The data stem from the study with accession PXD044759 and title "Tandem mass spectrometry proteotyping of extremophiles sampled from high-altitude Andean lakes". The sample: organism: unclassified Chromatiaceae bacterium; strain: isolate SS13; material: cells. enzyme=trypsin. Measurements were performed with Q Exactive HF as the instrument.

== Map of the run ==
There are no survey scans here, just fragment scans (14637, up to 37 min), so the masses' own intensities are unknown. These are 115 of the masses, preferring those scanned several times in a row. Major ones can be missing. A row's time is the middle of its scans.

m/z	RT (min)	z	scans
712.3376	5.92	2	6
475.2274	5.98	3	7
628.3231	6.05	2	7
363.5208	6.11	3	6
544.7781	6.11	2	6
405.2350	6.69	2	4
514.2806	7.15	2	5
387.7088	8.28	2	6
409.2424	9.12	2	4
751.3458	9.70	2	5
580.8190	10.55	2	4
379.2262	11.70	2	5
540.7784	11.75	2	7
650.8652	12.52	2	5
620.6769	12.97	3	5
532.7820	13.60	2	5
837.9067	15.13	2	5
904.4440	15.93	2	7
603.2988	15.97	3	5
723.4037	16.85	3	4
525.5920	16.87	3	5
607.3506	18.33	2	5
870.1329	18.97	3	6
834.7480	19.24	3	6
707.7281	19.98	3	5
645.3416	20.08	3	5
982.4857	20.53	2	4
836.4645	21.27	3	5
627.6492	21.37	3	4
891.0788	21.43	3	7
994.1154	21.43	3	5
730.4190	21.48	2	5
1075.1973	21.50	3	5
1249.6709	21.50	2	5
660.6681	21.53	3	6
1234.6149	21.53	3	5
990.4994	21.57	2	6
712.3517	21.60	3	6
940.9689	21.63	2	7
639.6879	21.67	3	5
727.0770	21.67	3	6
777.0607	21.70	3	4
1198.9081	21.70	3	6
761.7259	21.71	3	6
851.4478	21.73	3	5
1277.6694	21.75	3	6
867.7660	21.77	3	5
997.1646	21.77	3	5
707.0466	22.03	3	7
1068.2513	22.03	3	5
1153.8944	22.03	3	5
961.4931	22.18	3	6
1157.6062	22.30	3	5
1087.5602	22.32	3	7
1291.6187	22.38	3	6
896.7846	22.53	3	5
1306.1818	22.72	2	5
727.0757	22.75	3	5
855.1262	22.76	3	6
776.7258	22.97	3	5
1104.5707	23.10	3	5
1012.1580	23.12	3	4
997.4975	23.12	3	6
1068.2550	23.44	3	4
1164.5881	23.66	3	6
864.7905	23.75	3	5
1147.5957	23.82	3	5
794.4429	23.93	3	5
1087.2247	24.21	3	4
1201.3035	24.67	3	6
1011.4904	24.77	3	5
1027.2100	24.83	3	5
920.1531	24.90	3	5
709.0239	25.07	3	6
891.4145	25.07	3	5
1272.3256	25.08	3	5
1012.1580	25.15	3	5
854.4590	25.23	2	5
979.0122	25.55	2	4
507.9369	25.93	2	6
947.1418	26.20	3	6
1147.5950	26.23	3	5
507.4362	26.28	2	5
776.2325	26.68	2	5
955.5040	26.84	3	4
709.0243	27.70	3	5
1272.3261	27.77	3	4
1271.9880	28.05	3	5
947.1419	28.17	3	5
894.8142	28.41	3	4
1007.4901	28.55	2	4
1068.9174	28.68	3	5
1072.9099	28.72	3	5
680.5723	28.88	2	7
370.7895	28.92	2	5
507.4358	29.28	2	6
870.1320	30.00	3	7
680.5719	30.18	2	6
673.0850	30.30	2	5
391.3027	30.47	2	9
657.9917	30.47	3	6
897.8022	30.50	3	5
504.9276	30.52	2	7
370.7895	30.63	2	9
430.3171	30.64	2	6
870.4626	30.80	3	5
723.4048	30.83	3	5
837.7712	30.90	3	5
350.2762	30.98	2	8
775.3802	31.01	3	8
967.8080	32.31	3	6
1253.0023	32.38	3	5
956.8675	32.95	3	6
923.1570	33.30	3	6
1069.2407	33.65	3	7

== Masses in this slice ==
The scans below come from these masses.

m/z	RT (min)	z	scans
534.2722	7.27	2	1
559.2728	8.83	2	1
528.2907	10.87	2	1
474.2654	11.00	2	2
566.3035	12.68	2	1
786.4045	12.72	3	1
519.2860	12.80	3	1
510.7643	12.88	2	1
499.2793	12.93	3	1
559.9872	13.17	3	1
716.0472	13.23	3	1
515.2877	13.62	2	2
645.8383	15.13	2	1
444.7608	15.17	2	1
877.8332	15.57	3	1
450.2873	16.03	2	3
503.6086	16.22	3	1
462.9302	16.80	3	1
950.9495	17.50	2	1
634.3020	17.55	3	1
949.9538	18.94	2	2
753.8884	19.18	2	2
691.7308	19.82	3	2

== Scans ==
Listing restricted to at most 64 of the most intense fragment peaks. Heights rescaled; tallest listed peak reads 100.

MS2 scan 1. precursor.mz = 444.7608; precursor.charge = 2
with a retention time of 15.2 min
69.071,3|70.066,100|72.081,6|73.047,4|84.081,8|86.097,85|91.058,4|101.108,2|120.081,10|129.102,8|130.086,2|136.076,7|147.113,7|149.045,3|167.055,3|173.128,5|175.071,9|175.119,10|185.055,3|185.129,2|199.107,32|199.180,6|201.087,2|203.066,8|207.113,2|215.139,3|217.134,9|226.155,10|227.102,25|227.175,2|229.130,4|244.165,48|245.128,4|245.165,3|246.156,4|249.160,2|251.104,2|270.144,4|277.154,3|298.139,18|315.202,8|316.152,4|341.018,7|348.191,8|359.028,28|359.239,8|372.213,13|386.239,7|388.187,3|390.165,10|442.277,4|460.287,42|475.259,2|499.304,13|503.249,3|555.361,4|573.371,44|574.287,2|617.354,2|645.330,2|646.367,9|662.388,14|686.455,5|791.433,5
Peptide matches:
1. DSILTLAR, 0.75
2. DSILTIAR, 0.25
Annotated peaks (top candidate): 175.119 = y1, 246.156 = y2, 359.239 = y3, 460.287 = y4, 573.371 = y5, 686.455 = y6, 203.066 = b2, 316.152 = b3, 229.130 = y2-NH3, 442.277 = y4-H2O, 555.361 = y5-H2O, 185.055 = b2-H2O, 298.139 = b3-H2O, 175.071 = a2, 86.097 = imm(L/I)

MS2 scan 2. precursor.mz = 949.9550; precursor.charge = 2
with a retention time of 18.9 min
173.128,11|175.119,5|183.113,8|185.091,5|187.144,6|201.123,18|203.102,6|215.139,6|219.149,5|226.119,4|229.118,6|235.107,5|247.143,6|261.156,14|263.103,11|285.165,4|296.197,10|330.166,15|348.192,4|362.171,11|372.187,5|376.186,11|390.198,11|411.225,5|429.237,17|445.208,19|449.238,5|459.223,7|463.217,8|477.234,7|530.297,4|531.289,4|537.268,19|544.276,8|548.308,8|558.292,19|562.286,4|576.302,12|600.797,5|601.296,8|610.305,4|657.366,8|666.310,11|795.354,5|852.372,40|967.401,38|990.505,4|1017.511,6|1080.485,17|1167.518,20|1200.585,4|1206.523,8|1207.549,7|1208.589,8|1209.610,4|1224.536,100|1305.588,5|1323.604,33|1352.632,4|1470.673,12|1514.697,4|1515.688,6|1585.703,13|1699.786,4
Peptide matches:
1. VTVDFVGTIDGEEFEGGK, 0.99
Annotated peaks: 261.156 = y3, 390.198 = y4, 537.268 = y5, 666.310 = y6, 795.354 = y7, 852.372 = y8, 967.401 = y9, 1080.485 = y10, 201.123 = b2, 562.286 = b5, 372.187 = y4-H2O, 183.113 = b2-H2O, 544.276 = b5-H2O, 173.128 = a2, 330.166 = int. TID, 362.171 = int. VDF, 463.217 = int. TVDF

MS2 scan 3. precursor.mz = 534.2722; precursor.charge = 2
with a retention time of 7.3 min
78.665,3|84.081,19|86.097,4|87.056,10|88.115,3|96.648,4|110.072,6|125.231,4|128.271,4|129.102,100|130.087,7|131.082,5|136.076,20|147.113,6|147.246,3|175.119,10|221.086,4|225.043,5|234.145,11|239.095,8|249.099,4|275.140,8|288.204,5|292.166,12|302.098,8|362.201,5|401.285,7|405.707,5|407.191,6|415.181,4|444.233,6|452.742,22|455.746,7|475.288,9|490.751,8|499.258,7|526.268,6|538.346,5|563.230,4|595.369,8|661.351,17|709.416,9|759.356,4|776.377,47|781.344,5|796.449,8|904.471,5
Peptide matches:
1. YKDGELQSK, 0.99
Annotated peaks: 147.113 = y1, 234.145 = y2, 362.201 = y3, 475.288 = y4, 661.351 = y6, 776.377 = y7, 904.471 = y8, 452.742 = y8++, 292.166 = b2, 407.191 = b3, 129.102 = y1-H2O, 130.087 = y1-NH3, 759.356 = y7-NH3, 444.233 = y8-NH3++, 275.140 = b2-NH3, 302.098 = int. DGE, 415.181 = int. DGEL, 84.081 = imm(K-NH3), 86.097 = imm(L/I), 136.076 = imm(Y)

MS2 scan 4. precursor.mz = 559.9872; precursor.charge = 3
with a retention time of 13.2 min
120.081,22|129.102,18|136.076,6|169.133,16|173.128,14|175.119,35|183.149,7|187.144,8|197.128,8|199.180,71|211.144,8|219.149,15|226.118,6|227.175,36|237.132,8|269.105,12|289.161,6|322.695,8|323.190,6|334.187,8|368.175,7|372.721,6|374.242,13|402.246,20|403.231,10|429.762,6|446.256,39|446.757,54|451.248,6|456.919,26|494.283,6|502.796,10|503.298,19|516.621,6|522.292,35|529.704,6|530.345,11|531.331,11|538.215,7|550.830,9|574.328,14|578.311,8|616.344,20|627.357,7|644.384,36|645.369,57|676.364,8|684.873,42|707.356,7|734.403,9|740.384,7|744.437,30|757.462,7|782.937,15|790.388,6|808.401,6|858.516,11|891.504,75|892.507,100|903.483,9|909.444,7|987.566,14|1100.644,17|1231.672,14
Peptide matches:
1. IPVHMIETINKLNR, 0.99
Annotated peaks: 175.119 = y1, 289.161 = y2, 402.246 = y3, 530.345 = y4, 644.384 = y5, 322.695 = y5++, 757.462 = y6, 858.516 = y7, 429.762 = y7++, 987.566 = y8, 494.283 = y8++, 1100.644 = y9, 550.830 = y9++, 1231.672 = y10, 616.344 = y10++, 684.873 = y11++, 456.919 = y11+++, 734.403 = y12++, 782.937 = y13++, 522.292 = y13+++, 211.144 = b2, 578.311 = b5, 627.357 = y5-NH3, 676.364 = y11-NH3++, 903.483 = b8-H2O, 183.149 = a2, 334.187 = int. PVH, 368.175 = int. VHM, 707.356 = int. PVHMIE

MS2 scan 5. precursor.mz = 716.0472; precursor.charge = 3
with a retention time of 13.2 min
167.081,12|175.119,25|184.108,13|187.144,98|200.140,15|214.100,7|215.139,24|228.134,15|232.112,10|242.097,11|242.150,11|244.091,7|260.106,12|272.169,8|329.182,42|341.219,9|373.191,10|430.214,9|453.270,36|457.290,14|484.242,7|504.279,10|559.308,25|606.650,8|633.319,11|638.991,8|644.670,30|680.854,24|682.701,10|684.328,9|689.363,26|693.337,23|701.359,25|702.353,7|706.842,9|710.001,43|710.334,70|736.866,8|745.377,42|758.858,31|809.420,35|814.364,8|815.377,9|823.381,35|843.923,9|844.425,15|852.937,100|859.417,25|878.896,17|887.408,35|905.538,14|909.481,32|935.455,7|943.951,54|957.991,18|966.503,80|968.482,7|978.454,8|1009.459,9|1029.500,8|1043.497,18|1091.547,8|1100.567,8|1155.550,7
Peptide matches:
1. TINLSKENEPDIYNAIRR, 0.99
Annotated peaks: 175.119 = y1, 905.538 = y7, 453.270 = y7++, 559.308 = y9++, 680.854 = y11++, 745.377 = y12++, 809.420 = y13++, 852.937 = y14++, 909.481 = y15++, 966.503 = y16++, 644.670 = y16+++, 215.139 = b2, 329.182 = b3, 736.866 = y12-NH3++, 844.425 = y14-NH3++, 957.991 = y16-NH3++, 187.144 = a2, 200.140 = int. IN-CO, 228.134 = int. IN, 244.091 = int. EN, 341.219 = int. INL

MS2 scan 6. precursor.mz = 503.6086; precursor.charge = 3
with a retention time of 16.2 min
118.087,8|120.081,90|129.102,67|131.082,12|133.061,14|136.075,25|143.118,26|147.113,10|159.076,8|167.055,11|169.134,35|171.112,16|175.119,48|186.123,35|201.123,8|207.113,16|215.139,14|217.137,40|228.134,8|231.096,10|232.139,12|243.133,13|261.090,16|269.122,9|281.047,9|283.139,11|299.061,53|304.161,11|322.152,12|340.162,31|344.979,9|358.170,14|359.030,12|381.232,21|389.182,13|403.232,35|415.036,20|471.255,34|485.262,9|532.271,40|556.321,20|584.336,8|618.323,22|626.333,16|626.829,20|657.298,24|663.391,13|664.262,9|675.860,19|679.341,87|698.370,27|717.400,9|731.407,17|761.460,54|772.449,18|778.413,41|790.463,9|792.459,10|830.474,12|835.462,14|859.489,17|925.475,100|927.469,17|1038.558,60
Peptide matches:
1. IGDGKIFVFEVER, 0.99
Annotated peaks: 175.119 = y1, 304.161 = y2, 403.232 = y3, 532.271 = y4, 679.341 = y5, 778.413 = y6, 925.475 = y7, 1038.558 = y8, 698.370 = y12++, 171.112 = b2, 471.255 = b5, 584.336 = b6, 731.407 = b7, 830.474 = b8, 143.118 = a2, 186.123 = int. GK, 358.170 = int. GDGK, 120.081 = imm(F)

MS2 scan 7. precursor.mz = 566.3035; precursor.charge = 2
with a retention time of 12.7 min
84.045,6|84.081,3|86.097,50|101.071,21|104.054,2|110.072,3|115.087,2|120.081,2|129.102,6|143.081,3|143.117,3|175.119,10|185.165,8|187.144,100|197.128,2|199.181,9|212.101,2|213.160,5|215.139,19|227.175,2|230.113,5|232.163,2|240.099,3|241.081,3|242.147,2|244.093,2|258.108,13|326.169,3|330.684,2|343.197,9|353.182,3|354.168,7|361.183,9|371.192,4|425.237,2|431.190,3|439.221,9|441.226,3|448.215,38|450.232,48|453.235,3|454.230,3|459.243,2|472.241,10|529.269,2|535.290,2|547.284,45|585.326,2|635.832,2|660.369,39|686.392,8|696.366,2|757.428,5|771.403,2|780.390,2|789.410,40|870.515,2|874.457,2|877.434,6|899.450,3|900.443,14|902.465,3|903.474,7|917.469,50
Peptide matches:
1. TIQEIVSGER, 0.99
Annotated peaks: 175.119 = y1, 361.183 = y3, 448.215 = y4, 547.284 = y5, 660.369 = y6, 330.684 = y6++, 789.410 = y7, 917.469 = y8, 459.243 = y8++, 215.139 = b2, 343.197 = b3, 472.241 = b4, 585.326 = b5, 431.190 = y4-NH3, 529.269 = y5-H2O, 771.403 = y7-H2O, 900.443 = y8-NH3, 450.232 = y8-H2O++, 197.128 = b2-H2O, 326.169 = b3-NH3, 454.230 = b4-H2O, 187.144 = a2, 185.165 = int. IV-CO, 213.160 = int. IV, 230.113 = int. QE-CO, 240.099 = int. QE-H2O, 258.108 = int. QE, 353.182 = int. IQE-H2O, 371.192 = int. IQE, 84.045 = imm(E-H2O), 86.097 = imm(L/I), 101.071 = imm(Q)

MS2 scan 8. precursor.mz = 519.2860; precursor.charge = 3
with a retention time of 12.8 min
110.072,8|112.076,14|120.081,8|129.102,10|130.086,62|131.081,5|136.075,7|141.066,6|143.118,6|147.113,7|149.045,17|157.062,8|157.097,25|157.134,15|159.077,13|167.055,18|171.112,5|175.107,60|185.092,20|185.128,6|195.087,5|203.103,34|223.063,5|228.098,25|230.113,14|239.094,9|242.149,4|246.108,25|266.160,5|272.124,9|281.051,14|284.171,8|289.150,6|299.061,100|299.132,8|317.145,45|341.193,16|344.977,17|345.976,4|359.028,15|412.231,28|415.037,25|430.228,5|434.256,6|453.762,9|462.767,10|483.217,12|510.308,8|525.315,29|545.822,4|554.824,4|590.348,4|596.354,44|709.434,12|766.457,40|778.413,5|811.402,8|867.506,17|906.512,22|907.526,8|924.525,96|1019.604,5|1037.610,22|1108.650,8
Peptide matches:
1. TTSSAAIGTGLALAGHK, 0.99
Annotated peaks: 147.113 = y1, 284.171 = y2, 341.193 = y3, 412.231 = y4, 525.315 = y5, 596.354 = y6, 709.434 = y7, 766.457 = y8, 867.506 = y9, 434.256 = y9++, 924.525 = y10, 462.767 = y10++, 1037.610 = y11, 1108.650 = y12, 554.824 = y12++, 590.348 = y13++, 203.103 = b2, 129.102 = y1-H2O, 130.086 = y1-NH3, 266.160 = y2-H2O, 906.512 = y10-H2O, 453.762 = y10-H2O++, 1019.604 = y11-H2O, 510.308 = y11-H2O++, 545.822 = y12-H2O++, 185.092 = b2-H2O, 272.124 = b3-H2O, 175.107 = a2, 131.081 = int. SA-CO, 141.066 = int. SA-H2O, 143.118 = int. IG-CO, 157.134 = int. AI-CO, 159.077 = int. SA, 171.112 = int. IG, 185.128 = int. AI, 195.087 = int. GH, 228.098 = int. SSA-H2O, 230.113 = int. SAA, 242.149 = int. AIG, 246.108 = int. SSA, 317.145 = int. SSAA, 110.072 = imm(H)

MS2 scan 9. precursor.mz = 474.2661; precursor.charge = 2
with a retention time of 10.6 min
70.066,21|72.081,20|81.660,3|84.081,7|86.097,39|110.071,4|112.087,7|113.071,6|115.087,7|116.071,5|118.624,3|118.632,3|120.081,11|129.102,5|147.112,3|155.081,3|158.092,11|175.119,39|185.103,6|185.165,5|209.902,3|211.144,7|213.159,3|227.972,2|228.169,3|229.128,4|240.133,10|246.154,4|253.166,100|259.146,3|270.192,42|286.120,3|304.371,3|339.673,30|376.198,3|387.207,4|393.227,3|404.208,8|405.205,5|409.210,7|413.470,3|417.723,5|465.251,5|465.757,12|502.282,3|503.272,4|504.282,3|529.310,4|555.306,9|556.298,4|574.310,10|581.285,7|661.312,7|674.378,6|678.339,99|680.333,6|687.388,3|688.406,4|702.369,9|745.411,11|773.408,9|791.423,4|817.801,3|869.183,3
Peptide matches:
1. LRPGMFAR, 0.98
Annotated peaks: 175.119 = y1, 246.154 = y2, 393.227 = y3, 581.285 = y5, 678.339 = y6, 339.673 = y6++, 417.723 = y7++, 270.192 = b2, 555.306 = b5, 702.369 = b6, 773.408 = b7, 387.207 = b7++, 158.092 = y1-NH3, 229.128 = y2-NH3, 376.198 = y3-NH3, 661.312 = y6-NH3, 409.210 = y7-NH3++, 253.166 = b2-NH3, 674.378 = a6, 745.411 = a7, 465.757 = precursor-NH3++, 155.081 = int. PG, 286.120 = int. PGM, 70.066 = imm(P), 86.097 = imm(L/I), 112.087 = imm(R-NH3), 120.081 = imm(F)

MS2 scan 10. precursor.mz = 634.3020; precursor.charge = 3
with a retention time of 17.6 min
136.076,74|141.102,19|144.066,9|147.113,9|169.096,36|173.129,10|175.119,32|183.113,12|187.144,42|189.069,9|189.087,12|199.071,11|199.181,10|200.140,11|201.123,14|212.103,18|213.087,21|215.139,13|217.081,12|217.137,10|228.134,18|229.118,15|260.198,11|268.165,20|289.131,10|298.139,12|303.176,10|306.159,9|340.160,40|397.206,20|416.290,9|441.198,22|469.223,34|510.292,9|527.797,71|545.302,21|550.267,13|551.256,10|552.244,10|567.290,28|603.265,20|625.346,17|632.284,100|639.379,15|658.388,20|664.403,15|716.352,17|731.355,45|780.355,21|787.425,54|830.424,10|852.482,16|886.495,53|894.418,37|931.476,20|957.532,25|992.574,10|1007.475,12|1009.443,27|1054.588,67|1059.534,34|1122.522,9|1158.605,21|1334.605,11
Peptide matches:
1. LNPNQPDLDYVYYMR, 0.99
Annotated peaks: 175.119 = y1, 306.159 = y2, 469.223 = y3, 632.284 = y4, 731.355 = y5, 894.418 = y6, 1009.443 = y7, 1122.522 = y8, 1334.605 = y10, 228.134 = b2, 567.290 = b5, 1007.475 = b9, 289.131 = y2-NH3, 550.267 = b5-NH3, 200.140 = a2, 340.160 = int. PNQ, 441.198 = int. PDLD, 552.244 = int. PNQPD, 136.076 = imm(Y)
Further peaks fit a co-eluting peptide: TLPAVEILEQR (2+, m/z 634.86): 215.139 = b2, 303.176 = y2, 545.302 = y4, 658.388 = y5, 787.425 = y6, 886.495 = y7, 957.532 = y8, 1054.588 = y9

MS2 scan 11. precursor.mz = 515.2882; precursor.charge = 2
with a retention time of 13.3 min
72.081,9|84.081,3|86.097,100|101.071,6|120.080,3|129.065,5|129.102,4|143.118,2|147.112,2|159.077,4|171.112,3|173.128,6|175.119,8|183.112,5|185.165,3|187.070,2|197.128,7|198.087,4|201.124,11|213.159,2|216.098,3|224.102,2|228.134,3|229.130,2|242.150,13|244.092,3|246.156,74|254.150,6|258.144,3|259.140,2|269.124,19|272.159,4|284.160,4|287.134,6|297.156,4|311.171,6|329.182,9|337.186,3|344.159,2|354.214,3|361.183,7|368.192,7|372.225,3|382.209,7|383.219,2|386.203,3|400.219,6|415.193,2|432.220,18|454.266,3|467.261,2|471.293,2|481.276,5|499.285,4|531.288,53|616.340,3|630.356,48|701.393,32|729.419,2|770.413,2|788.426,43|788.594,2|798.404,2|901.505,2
Peptide matches:
1. GALSAVVADAR, 0.99
Annotated peaks: 175.119 = y1, 246.156 = y2, 361.183 = y3, 432.220 = y4, 531.288 = y5, 630.356 = y6, 701.393 = y7, 788.426 = y8, 901.505 = y9, 129.065 = b2, 242.150 = b3, 329.182 = b4, 400.219 = b5, 499.285 = b6, 229.130 = y2-NH3, 344.159 = y3-NH3, 415.193 = y4-NH3, 770.413 = y8-H2O, 386.203 = y8-NH3++, 311.171 = b4-H2O, 382.209 = b5-H2O, 481.276 = b6-H2O, 101.071 = a2, 372.225 = a5, 471.293 = a6, 143.118 = int. AV-CO, 159.077 = int. SA, 171.112 = int. AV, 173.128 = int. LS-CO, 183.112 = int. LS-H2O, 187.070 = int. AD, 201.124 = int. LS, 254.150 = int. ALS-H2O, 258.144 = int. SAV, 272.159 = int. ALS, 72.081 = imm(V), 86.097 = imm(L/I)

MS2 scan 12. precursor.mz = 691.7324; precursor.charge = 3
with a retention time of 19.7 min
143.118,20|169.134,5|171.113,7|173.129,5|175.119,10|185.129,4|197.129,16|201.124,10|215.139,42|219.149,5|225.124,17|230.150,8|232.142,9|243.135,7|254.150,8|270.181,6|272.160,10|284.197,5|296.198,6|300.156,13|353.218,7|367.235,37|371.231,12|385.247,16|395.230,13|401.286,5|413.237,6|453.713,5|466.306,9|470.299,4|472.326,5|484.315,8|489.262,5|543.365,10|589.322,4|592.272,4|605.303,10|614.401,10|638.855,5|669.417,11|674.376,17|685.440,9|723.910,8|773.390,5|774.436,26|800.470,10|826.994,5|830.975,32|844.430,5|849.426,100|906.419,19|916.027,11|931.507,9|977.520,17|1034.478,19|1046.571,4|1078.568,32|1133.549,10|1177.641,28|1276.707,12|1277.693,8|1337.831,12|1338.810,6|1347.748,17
Peptide matches:
1. ELGILTVAVVTKPFPFEGR, 0.99
Annotated peaks: 175.119 = y1, 232.142 = y2, 605.303 = y5, 849.426 = y7, 977.520 = y8, 489.262 = y8++, 1078.568 = y9, 1177.641 = y10, 589.322 = y10++, 1276.707 = y11, 638.855 = y11++, 1347.748 = y12, 674.376 = y12++, 723.910 = y13++, 774.436 = y14++, 830.975 = y15++, 916.027 = y17++, 243.135 = b2, 300.156 = b3, 413.237 = b4, 225.124 = b2-H2O, 395.230 = b4-H2O, 215.139 = a2, 272.160 = a3, 385.247 = a4, 143.118 = int. LG-CO, 171.113 = int. LG, 173.129 = int. TV-CO, 201.124 = int. TV, 230.150 = int. TK, 270.181 = int. VAV, 284.197 = int. LGI, 371.231 = int. TVAV

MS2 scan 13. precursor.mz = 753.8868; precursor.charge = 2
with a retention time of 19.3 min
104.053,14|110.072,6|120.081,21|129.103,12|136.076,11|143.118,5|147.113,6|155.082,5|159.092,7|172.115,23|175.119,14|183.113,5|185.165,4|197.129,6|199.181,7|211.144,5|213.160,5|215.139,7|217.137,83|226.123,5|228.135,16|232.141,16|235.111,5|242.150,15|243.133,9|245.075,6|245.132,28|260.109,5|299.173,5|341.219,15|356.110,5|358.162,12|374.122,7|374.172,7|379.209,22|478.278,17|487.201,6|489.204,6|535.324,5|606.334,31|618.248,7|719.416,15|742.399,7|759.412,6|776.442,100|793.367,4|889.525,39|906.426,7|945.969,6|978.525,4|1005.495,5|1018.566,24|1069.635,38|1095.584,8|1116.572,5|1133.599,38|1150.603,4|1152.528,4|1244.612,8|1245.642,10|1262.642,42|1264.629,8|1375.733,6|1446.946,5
Peptide matches:
1. MLEDELGIQVFGR, 0.99
Annotated peaks: 175.119 = y1, 232.141 = y2, 379.209 = y3, 478.278 = y4, 606.334 = y5, 719.416 = y6, 776.442 = y7, 889.525 = y8, 1018.566 = y9, 1133.599 = y10, 1262.642 = y11, 1375.733 = y12, 245.132 = b2, 374.172 = b3, 489.204 = b4, 618.248 = b5, 759.412 = y7-NH3, 1116.572 = y10-NH3, 1244.612 = y11-H2O, 217.137 = a2, 215.139 = int. LE-CO, 228.135 = int. QV, 242.150 = int. IQ, 243.133 = int. LE, 245.075 = int. ED, 299.173 = int. GIQ, 341.219 = int. IQV, 356.110 = int. EDE-H2O, 358.162 = int. LED, 374.122 = int. EDE, 487.201 = int. LEDE, 104.053 = imm(M), 120.081 = imm(F)

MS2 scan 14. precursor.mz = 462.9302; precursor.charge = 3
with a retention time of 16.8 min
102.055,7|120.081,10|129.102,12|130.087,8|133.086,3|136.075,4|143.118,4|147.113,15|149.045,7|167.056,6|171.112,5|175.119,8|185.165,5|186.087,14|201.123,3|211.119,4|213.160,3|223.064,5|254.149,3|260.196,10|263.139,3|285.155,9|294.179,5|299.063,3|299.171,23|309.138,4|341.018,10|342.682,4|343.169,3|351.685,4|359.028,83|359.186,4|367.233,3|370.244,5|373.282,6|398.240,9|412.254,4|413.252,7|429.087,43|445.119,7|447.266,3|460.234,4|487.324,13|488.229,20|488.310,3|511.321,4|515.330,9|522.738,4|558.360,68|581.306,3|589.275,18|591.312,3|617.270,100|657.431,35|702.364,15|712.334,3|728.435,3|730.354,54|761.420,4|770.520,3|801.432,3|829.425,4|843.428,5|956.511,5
Peptide matches:
1. ARMEELVANLIK, 0.99
Annotated peaks: 147.113 = y1, 260.196 = y2, 373.282 = y3, 487.324 = y4, 558.360 = y5, 657.431 = y6, 770.520 = y7, 359.186 = b3, 488.229 = b4, 617.270 = b5, 309.138 = b5++, 730.354 = b6, 829.425 = b7, 129.102 = y1-H2O, 130.087 = y1-NH3, 211.119 = b2-NH3, 712.334 = b6-H2O, 460.234 = a4, 589.275 = a5, 702.364 = a6, 801.432 = a7, 143.118 = int. VA-CO, 171.112 = int. VA, 185.165 = int. LV-CO, 186.087 = int. AN, 213.160 = int. LV, 285.155 = int. VAN, 299.171 = int. ANL, 398.240 = int. LVAN, 412.254 = int. ANLI, 102.055 = imm(E)

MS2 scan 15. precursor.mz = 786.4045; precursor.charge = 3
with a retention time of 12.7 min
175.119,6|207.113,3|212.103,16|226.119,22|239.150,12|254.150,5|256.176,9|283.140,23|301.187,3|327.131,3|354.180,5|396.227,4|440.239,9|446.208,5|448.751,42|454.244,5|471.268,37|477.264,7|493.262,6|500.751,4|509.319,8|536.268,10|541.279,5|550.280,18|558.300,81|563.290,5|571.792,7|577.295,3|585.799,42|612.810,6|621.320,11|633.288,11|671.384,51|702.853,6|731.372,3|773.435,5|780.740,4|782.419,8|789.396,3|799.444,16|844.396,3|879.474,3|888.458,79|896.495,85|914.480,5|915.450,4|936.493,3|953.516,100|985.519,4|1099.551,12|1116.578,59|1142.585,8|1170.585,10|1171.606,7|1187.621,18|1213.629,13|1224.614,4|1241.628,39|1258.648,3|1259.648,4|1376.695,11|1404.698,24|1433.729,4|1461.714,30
Peptide matches:
1. VRPGVYTDPNAAYGPQISPQAR, 0.99
Annotated peaks: 175.119 = y1, 471.268 = y4, 558.300 = y5, 671.384 = y6, 799.444 = y7, 896.495 = y8, 448.751 = y8++, 953.516 = y9, 477.264 = y9++, 1116.578 = y10, 1187.621 = y11, 1258.648 = y12, 256.176 = b2, 509.319 = b5, 773.435 = b7, 888.458 = b8, 985.519 = b9, 493.262 = b9++, 1099.551 = b10, 550.280 = b10++, 1170.585 = b11, 585.799 = b11++, 1241.628 = b12, 621.320 = b12++, 1404.698 = b13, 702.853 = b13++, 1461.714 = b14, 454.244 = y4-NH3, 541.279 = y5-NH3, 782.419 = y7-NH3, 879.474 = y8-NH3, 440.239 = y8-NH3++, 936.493 = y9-NH3, 239.150 = b2-NH3, 1224.614 = b12-NH3, 612.810 = b12-NH3++, 1213.629 = a12, 1376.695 = a13, 780.740 = precursor-NH3+++, 212.103 = int. PN, 226.119 = int. PQ, 254.150 = int. PGV, 283.140 = int. PNA, 327.131 = int. DPN, 354.180 = int. PNAA, 396.227 = int. GPQI, 633.288 = int. PGVYTD, 1259.648 = y12 M+1

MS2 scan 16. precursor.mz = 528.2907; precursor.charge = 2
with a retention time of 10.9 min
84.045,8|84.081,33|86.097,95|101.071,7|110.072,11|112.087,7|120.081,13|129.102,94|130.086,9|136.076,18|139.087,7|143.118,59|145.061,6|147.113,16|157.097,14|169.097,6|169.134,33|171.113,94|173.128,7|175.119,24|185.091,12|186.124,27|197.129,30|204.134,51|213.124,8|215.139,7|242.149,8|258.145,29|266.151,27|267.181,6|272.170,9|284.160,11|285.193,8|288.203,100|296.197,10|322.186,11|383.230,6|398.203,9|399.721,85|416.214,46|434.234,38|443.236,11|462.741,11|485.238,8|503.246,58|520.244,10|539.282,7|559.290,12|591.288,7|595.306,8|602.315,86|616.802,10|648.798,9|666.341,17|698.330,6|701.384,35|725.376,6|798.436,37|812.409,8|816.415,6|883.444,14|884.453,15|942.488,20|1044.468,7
Peptide matches:
1. IGSPVVSPDGK, 0.99
Annotated peaks: 147.113 = y1, 204.134 = y2, 416.214 = y4, 503.246 = y5, 602.315 = y6, 701.384 = y7, 798.436 = y8, 399.721 = y8++, 443.236 = y9++, 942.488 = y10, 171.113 = b2, 258.145 = b3, 129.102 = y1-H2O, 130.086 = y1-NH3, 186.124 = y2-H2O, 398.203 = y4-H2O, 485.238 = y5-H2O, 434.234 = y9-H2O++, 462.741 = y10-H2O++, 143.118 = a2, 145.061 = int. GS, 157.097 = int. SP-CO, 169.134 = int. PV-CO, 185.091 = int. SP, 197.129 = int. PV, 266.151 = int. SPV-H2O, 284.160 = int. SPV, 296.197 = int. PVV, 383.230 = int. SPVV, 595.306 = int. PVVSPD, 84.081 = imm(K-NH3), 86.097 = imm(L/I)

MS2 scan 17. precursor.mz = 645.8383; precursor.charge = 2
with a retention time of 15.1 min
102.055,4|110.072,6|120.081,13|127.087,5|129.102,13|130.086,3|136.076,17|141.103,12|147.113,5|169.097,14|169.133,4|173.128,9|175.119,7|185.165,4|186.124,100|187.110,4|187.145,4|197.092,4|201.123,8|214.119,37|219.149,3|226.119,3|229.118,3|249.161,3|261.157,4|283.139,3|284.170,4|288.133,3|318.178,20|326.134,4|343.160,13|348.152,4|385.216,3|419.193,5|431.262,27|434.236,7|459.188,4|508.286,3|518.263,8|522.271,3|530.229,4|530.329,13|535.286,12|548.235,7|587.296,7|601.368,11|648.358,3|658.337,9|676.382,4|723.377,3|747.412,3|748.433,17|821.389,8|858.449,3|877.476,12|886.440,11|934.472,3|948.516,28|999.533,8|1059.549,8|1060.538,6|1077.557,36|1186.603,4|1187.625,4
Peptide matches:
1. NVEAEFAVIGNK, 0.99
Annotated peaks: 147.113 = y1, 261.157 = y2, 318.178 = y3, 431.262 = y4, 530.329 = y5, 601.368 = y6, 748.433 = y7, 877.476 = y8, 948.516 = y9, 1077.557 = y10, 214.119 = b2, 343.160 = b3, 129.102 = y1-H2O, 130.086 = y1-NH3, 1059.549 = y10-H2O, 1060.538 = y10-NH3, 197.092 = b2-NH3, 326.134 = b3-NH3, 186.124 = a2, 201.123 = int. VE-CO, 229.118 = int. VE, 419.193 = int. AEFA, 102.055 = imm(E), 120.081 = imm(F)

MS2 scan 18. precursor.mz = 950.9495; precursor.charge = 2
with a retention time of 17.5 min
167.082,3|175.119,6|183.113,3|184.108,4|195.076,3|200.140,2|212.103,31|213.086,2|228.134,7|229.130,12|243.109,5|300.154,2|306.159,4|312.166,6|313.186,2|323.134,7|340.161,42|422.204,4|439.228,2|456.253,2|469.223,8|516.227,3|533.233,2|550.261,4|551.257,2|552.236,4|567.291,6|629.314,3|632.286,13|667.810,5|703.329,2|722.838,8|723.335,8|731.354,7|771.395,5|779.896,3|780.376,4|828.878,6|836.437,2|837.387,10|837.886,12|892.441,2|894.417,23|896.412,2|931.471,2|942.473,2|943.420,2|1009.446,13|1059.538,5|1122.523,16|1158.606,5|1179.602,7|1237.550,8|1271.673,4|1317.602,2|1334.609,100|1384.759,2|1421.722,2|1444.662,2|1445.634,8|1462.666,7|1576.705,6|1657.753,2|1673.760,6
The same neutral mass as scan 10, at another charge and at about the same time. The peaks in common include that scan's y2, y3, y4, y5, y6, y7, y8 and y10.
Peptide matches:
1. LNPNQPDLDYVYYMR, 0.99
Annotated peaks: 175.119 = y1, 306.159 = y2, 469.223 = y3, 632.286 = y4, 731.354 = y5, 894.417 = y6, 1009.446 = y7, 1122.523 = y8, 1237.550 = y9, 1334.609 = y10, 667.810 = y10++, 1462.666 = y11, 1576.705 = y12, 1673.760 = y13, 837.387 = y13++, 228.134 = b2, 439.228 = b4, 567.291 = b5, 892.441 = b8, 1444.662 = y11-H2O, 1445.634 = y11-NH3, 722.838 = y11-H2O++, 828.878 = y13-NH3++, 422.204 = b4-NH3, 550.261 = b5-NH3, 200.140 = a2, 184.108 = int. NP-CO, 212.103 = int. NP, 213.086 = int. PD, 243.109 = int. NQ, 340.161 = int. PNQ, 703.329 = int. PDLDYV, 723.335 = y11-H2O++ M+1, 837.886 = y13++ M+1

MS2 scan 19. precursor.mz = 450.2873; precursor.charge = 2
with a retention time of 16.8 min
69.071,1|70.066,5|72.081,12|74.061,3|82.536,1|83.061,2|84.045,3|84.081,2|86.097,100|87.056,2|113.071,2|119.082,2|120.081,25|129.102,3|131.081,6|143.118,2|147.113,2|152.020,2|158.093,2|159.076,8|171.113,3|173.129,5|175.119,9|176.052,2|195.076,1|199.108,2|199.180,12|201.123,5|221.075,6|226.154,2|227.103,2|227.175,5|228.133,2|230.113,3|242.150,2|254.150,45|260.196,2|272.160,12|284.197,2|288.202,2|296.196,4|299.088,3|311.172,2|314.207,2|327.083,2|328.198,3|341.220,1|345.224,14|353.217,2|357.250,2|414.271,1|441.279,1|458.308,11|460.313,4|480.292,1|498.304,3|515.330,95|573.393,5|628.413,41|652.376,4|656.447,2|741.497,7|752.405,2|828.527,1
Peptide matches:
1. ASLLIGLGR, 0.70
2. ASLLGILGR, 0.20
Annotated peaks (top candidate): 175.119 = y1, 345.224 = y3, 515.330 = y5, 628.413 = y6, 741.497 = y7, 828.527 = y8, 159.076 = b2, 272.160 = b3, 158.093 = y1-NH3, 328.198 = y3-NH3, 498.304 = y5-NH3, 254.150 = b3-H2O, 131.081 = a2, 441.279 = precursor-H2O++, 143.118 = int. IG-CO, 171.113 = int. IG, 173.129 = int. SL-CO, 199.180 = int. LL-CO, 201.123 = int. SL, 227.175 = int. LL, 228.133 = int. GLG, 284.197 = int. LIG, 296.196 = int. SLL-H2O, 314.207 = int. SLL, 341.220 = int. IGLG, 86.097 = imm(L/I)

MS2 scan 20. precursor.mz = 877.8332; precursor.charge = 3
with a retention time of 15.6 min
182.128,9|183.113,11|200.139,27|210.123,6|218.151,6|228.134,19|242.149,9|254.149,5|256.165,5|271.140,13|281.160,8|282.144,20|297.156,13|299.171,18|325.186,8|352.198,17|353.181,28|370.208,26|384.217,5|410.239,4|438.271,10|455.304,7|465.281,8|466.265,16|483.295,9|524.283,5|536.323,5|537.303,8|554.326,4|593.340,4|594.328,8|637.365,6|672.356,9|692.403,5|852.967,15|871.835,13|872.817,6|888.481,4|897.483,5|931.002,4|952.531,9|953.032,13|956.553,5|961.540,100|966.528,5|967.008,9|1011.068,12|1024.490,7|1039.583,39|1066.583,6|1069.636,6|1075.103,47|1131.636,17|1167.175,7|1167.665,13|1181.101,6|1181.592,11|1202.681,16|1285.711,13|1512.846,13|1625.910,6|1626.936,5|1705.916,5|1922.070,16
Peptide matches:
1. QVAAIAGVPAQINISEIRKPELDAK, 0.99
Annotated peaks: 218.151 = y2, 672.356 = y6, 956.553 = y8, 1069.636 = y9, 1285.711 = y11, 1512.846 = y13, 1625.910 = y14, 1922.070 = y17, 961.540 = y17++, 1011.068 = y18++, 1039.583 = y19++, 1075.103 = y20++, 1131.636 = y21++, 1202.681 = y23++, 228.134 = b2, 299.171 = b3, 370.208 = b4, 483.295 = b5, 554.326 = b6, 952.531 = y17-H2O++, 953.032 = y17-NH3++, 1066.583 = y20-NH3++, 210.123 = b2-H2O, 281.160 = b3-H2O, 282.144 = b3-NH3, 352.198 = b4-H2O, 353.181 = b4-NH3, 465.281 = b5-H2O, 466.265 = b5-NH3, 536.323 = b6-H2O, 537.303 = b6-NH3, 593.340 = b7-H2O, 594.328 = b7-NH3, 692.403 = b8-H2O, 200.139 = a2, 871.835 = precursor-H2O+++, 242.149 = int. QI, 254.149 = int. GVP, 256.165 = int. AAI, 297.156 = int. PAQ, 325.186 = int. AGVP, 410.239 = int. PAQI, 524.283 = int. PAQIN, 637.365 = int. PAQINI

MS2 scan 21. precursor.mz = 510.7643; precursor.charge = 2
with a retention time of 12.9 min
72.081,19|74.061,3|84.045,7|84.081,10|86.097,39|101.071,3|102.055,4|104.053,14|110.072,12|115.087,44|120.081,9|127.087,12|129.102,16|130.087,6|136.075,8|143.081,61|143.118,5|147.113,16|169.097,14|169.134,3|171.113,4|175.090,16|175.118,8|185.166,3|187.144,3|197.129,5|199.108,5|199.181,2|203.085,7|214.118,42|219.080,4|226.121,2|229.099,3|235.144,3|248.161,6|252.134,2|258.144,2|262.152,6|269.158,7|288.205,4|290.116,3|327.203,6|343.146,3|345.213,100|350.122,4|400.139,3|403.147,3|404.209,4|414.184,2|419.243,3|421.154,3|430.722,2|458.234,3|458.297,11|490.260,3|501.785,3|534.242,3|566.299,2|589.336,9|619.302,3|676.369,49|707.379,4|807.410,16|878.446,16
Peptide matches:
1. AAAMSMIPTK, 0.99
Annotated peaks: 147.113 = y1, 248.161 = y2, 345.213 = y3, 458.297 = y4, 589.336 = y5, 676.369 = y6, 807.410 = y7, 404.209 = y7++, 878.446 = y8, 143.081 = b2, 214.118 = b3, 129.102 = y1-H2O, 130.087 = y1-NH3, 327.203 = y3-H2O, 430.722 = y8-H2O++, 414.184 = b5-H2O, 115.087 = a2, 171.113 = int. PT-CO, 175.090 = int. AM-CO, 199.108 = int. PT, 203.085 = int. AM, 219.080 = int. MS, 290.116 = int. AMS, 350.122 = int. MSM, 421.154 = int. AMSM, 74.061 = imm(T), 84.081 = imm(K-NH3), 86.097 = imm(L/I), 104.053 = imm(M)

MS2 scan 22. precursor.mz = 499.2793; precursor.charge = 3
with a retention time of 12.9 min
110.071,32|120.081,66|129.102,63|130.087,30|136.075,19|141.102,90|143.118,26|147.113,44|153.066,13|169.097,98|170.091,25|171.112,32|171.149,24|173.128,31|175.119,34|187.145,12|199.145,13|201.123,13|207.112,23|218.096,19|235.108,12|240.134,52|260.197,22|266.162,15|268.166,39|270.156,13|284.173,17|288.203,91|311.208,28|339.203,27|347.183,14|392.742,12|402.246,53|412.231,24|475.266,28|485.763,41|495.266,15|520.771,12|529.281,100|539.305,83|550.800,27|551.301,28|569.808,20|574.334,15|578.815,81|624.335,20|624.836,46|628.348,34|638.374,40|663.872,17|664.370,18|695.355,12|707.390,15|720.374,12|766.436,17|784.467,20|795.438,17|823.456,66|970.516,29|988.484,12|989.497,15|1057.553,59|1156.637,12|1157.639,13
Peptide matches:
1. APAVVSFGQVHGGIR as its M+1 isotope, 0.99
Annotated peaks: 175.119 = y1, 288.203 = y2, 402.246 = y4, 539.305 = y5, 270.156 = y5++, 638.374 = y6, 766.436 = y7, 823.456 = y8, 412.231 = y8++, 970.516 = y9, 485.763 = y9++, 1057.553 = y10, 529.281 = y10++, 578.815 = y11++, 628.348 = y12++, 663.872 = y13++, 475.266 = y14+++, 169.097 = b2, 240.134 = b3, 339.203 = b4, 520.771 = y10-NH3++, 569.808 = y11-H2O++, 141.102 = a2, 311.208 = a4, 143.118 = int. AV-CO, 171.112 = int. AV, 171.149 = int. VV-CO, 199.145 = int. VV, 207.112 = int. SF-CO, 235.108 = int. SF, 268.166 = int. PAV, 110.071 = imm(H), 120.081 = imm(F), 664.370 = y13++ M+1

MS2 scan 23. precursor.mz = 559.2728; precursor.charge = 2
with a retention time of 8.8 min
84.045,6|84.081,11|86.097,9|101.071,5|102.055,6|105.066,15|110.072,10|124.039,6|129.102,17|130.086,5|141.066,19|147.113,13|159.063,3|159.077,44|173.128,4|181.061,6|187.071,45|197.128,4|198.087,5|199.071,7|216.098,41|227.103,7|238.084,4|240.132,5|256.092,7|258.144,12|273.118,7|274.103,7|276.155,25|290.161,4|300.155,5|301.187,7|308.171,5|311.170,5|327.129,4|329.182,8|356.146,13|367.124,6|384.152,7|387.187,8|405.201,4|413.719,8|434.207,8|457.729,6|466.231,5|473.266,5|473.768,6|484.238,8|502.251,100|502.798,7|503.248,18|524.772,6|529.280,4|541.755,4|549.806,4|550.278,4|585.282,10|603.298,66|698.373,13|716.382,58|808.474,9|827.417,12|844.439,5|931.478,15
Peptide matches:
1. GESQLTPEEK, 0.99
Annotated peaks: 147.113 = y1, 276.155 = y2, 405.201 = y3, 502.251 = y4, 603.298 = y5, 716.382 = y6, 844.439 = y7, 931.478 = y8, 187.071 = b2, 274.103 = b3, 129.102 = y1-H2O, 130.086 = y1-NH3, 258.144 = y2-H2O, 387.187 = y3-H2O, 484.238 = y4-H2O, 585.282 = y5-H2O, 698.373 = y6-H2O, 827.417 = y7-NH3, 413.719 = y7-H2O++, 457.729 = y8-NH3++, 256.092 = b3-H2O, 384.152 = b4-H2O, 159.077 = a2, 198.087 = int. SQ-H2O, 216.098 = int. SQ, 227.103 = int. PE, 311.170 = int. SQL-H2O, 329.182 = int. SQL, 356.146 = int. PEE, 84.045 = imm(E-H2O), 84.081 = imm(K-NH3), 86.097 = imm(L/I), 101.071 = imm(Q), 102.055 = imm(E)

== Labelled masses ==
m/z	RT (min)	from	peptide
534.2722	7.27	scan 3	YKDGELQSK
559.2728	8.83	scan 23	GESQLTPEEK
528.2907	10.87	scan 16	IGSPVVSPDGK
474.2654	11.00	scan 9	LRPGMFAR
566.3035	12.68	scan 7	TIQEIVSGER
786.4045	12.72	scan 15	VRPGVYTDPNAAYGPQISPQAR
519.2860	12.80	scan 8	TTSSAAIGTGLALAGHK
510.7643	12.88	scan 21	AAAMSMIPTK
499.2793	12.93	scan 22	APAVVSFGQVHGGIR as its M+1 isotope
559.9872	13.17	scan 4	IPVHMIETINKLNR
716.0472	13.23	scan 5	TINLSKENEPDIYNAIRR
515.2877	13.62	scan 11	GALSAVVADAR
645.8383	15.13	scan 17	NVEAEFAVIGNK
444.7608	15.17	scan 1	DSILTLAR (I or L uncertain)
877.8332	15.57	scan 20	QVAAIAGVPAQINISEIRKPELDAK
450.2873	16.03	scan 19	ASLLIGLGR (uncertain)
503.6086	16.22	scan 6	IGDGKIFVFEVER
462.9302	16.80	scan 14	ARMEELVANLIK
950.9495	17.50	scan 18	LNPNQPDLDYVYYMR
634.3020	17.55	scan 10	LNPNQPDLDYVYYMR
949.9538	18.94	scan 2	VTVDFVGTIDGEEFEGGK
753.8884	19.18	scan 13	MLEDELGIQVFGR
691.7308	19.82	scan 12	ELGILTVAVVTKPFPFEGR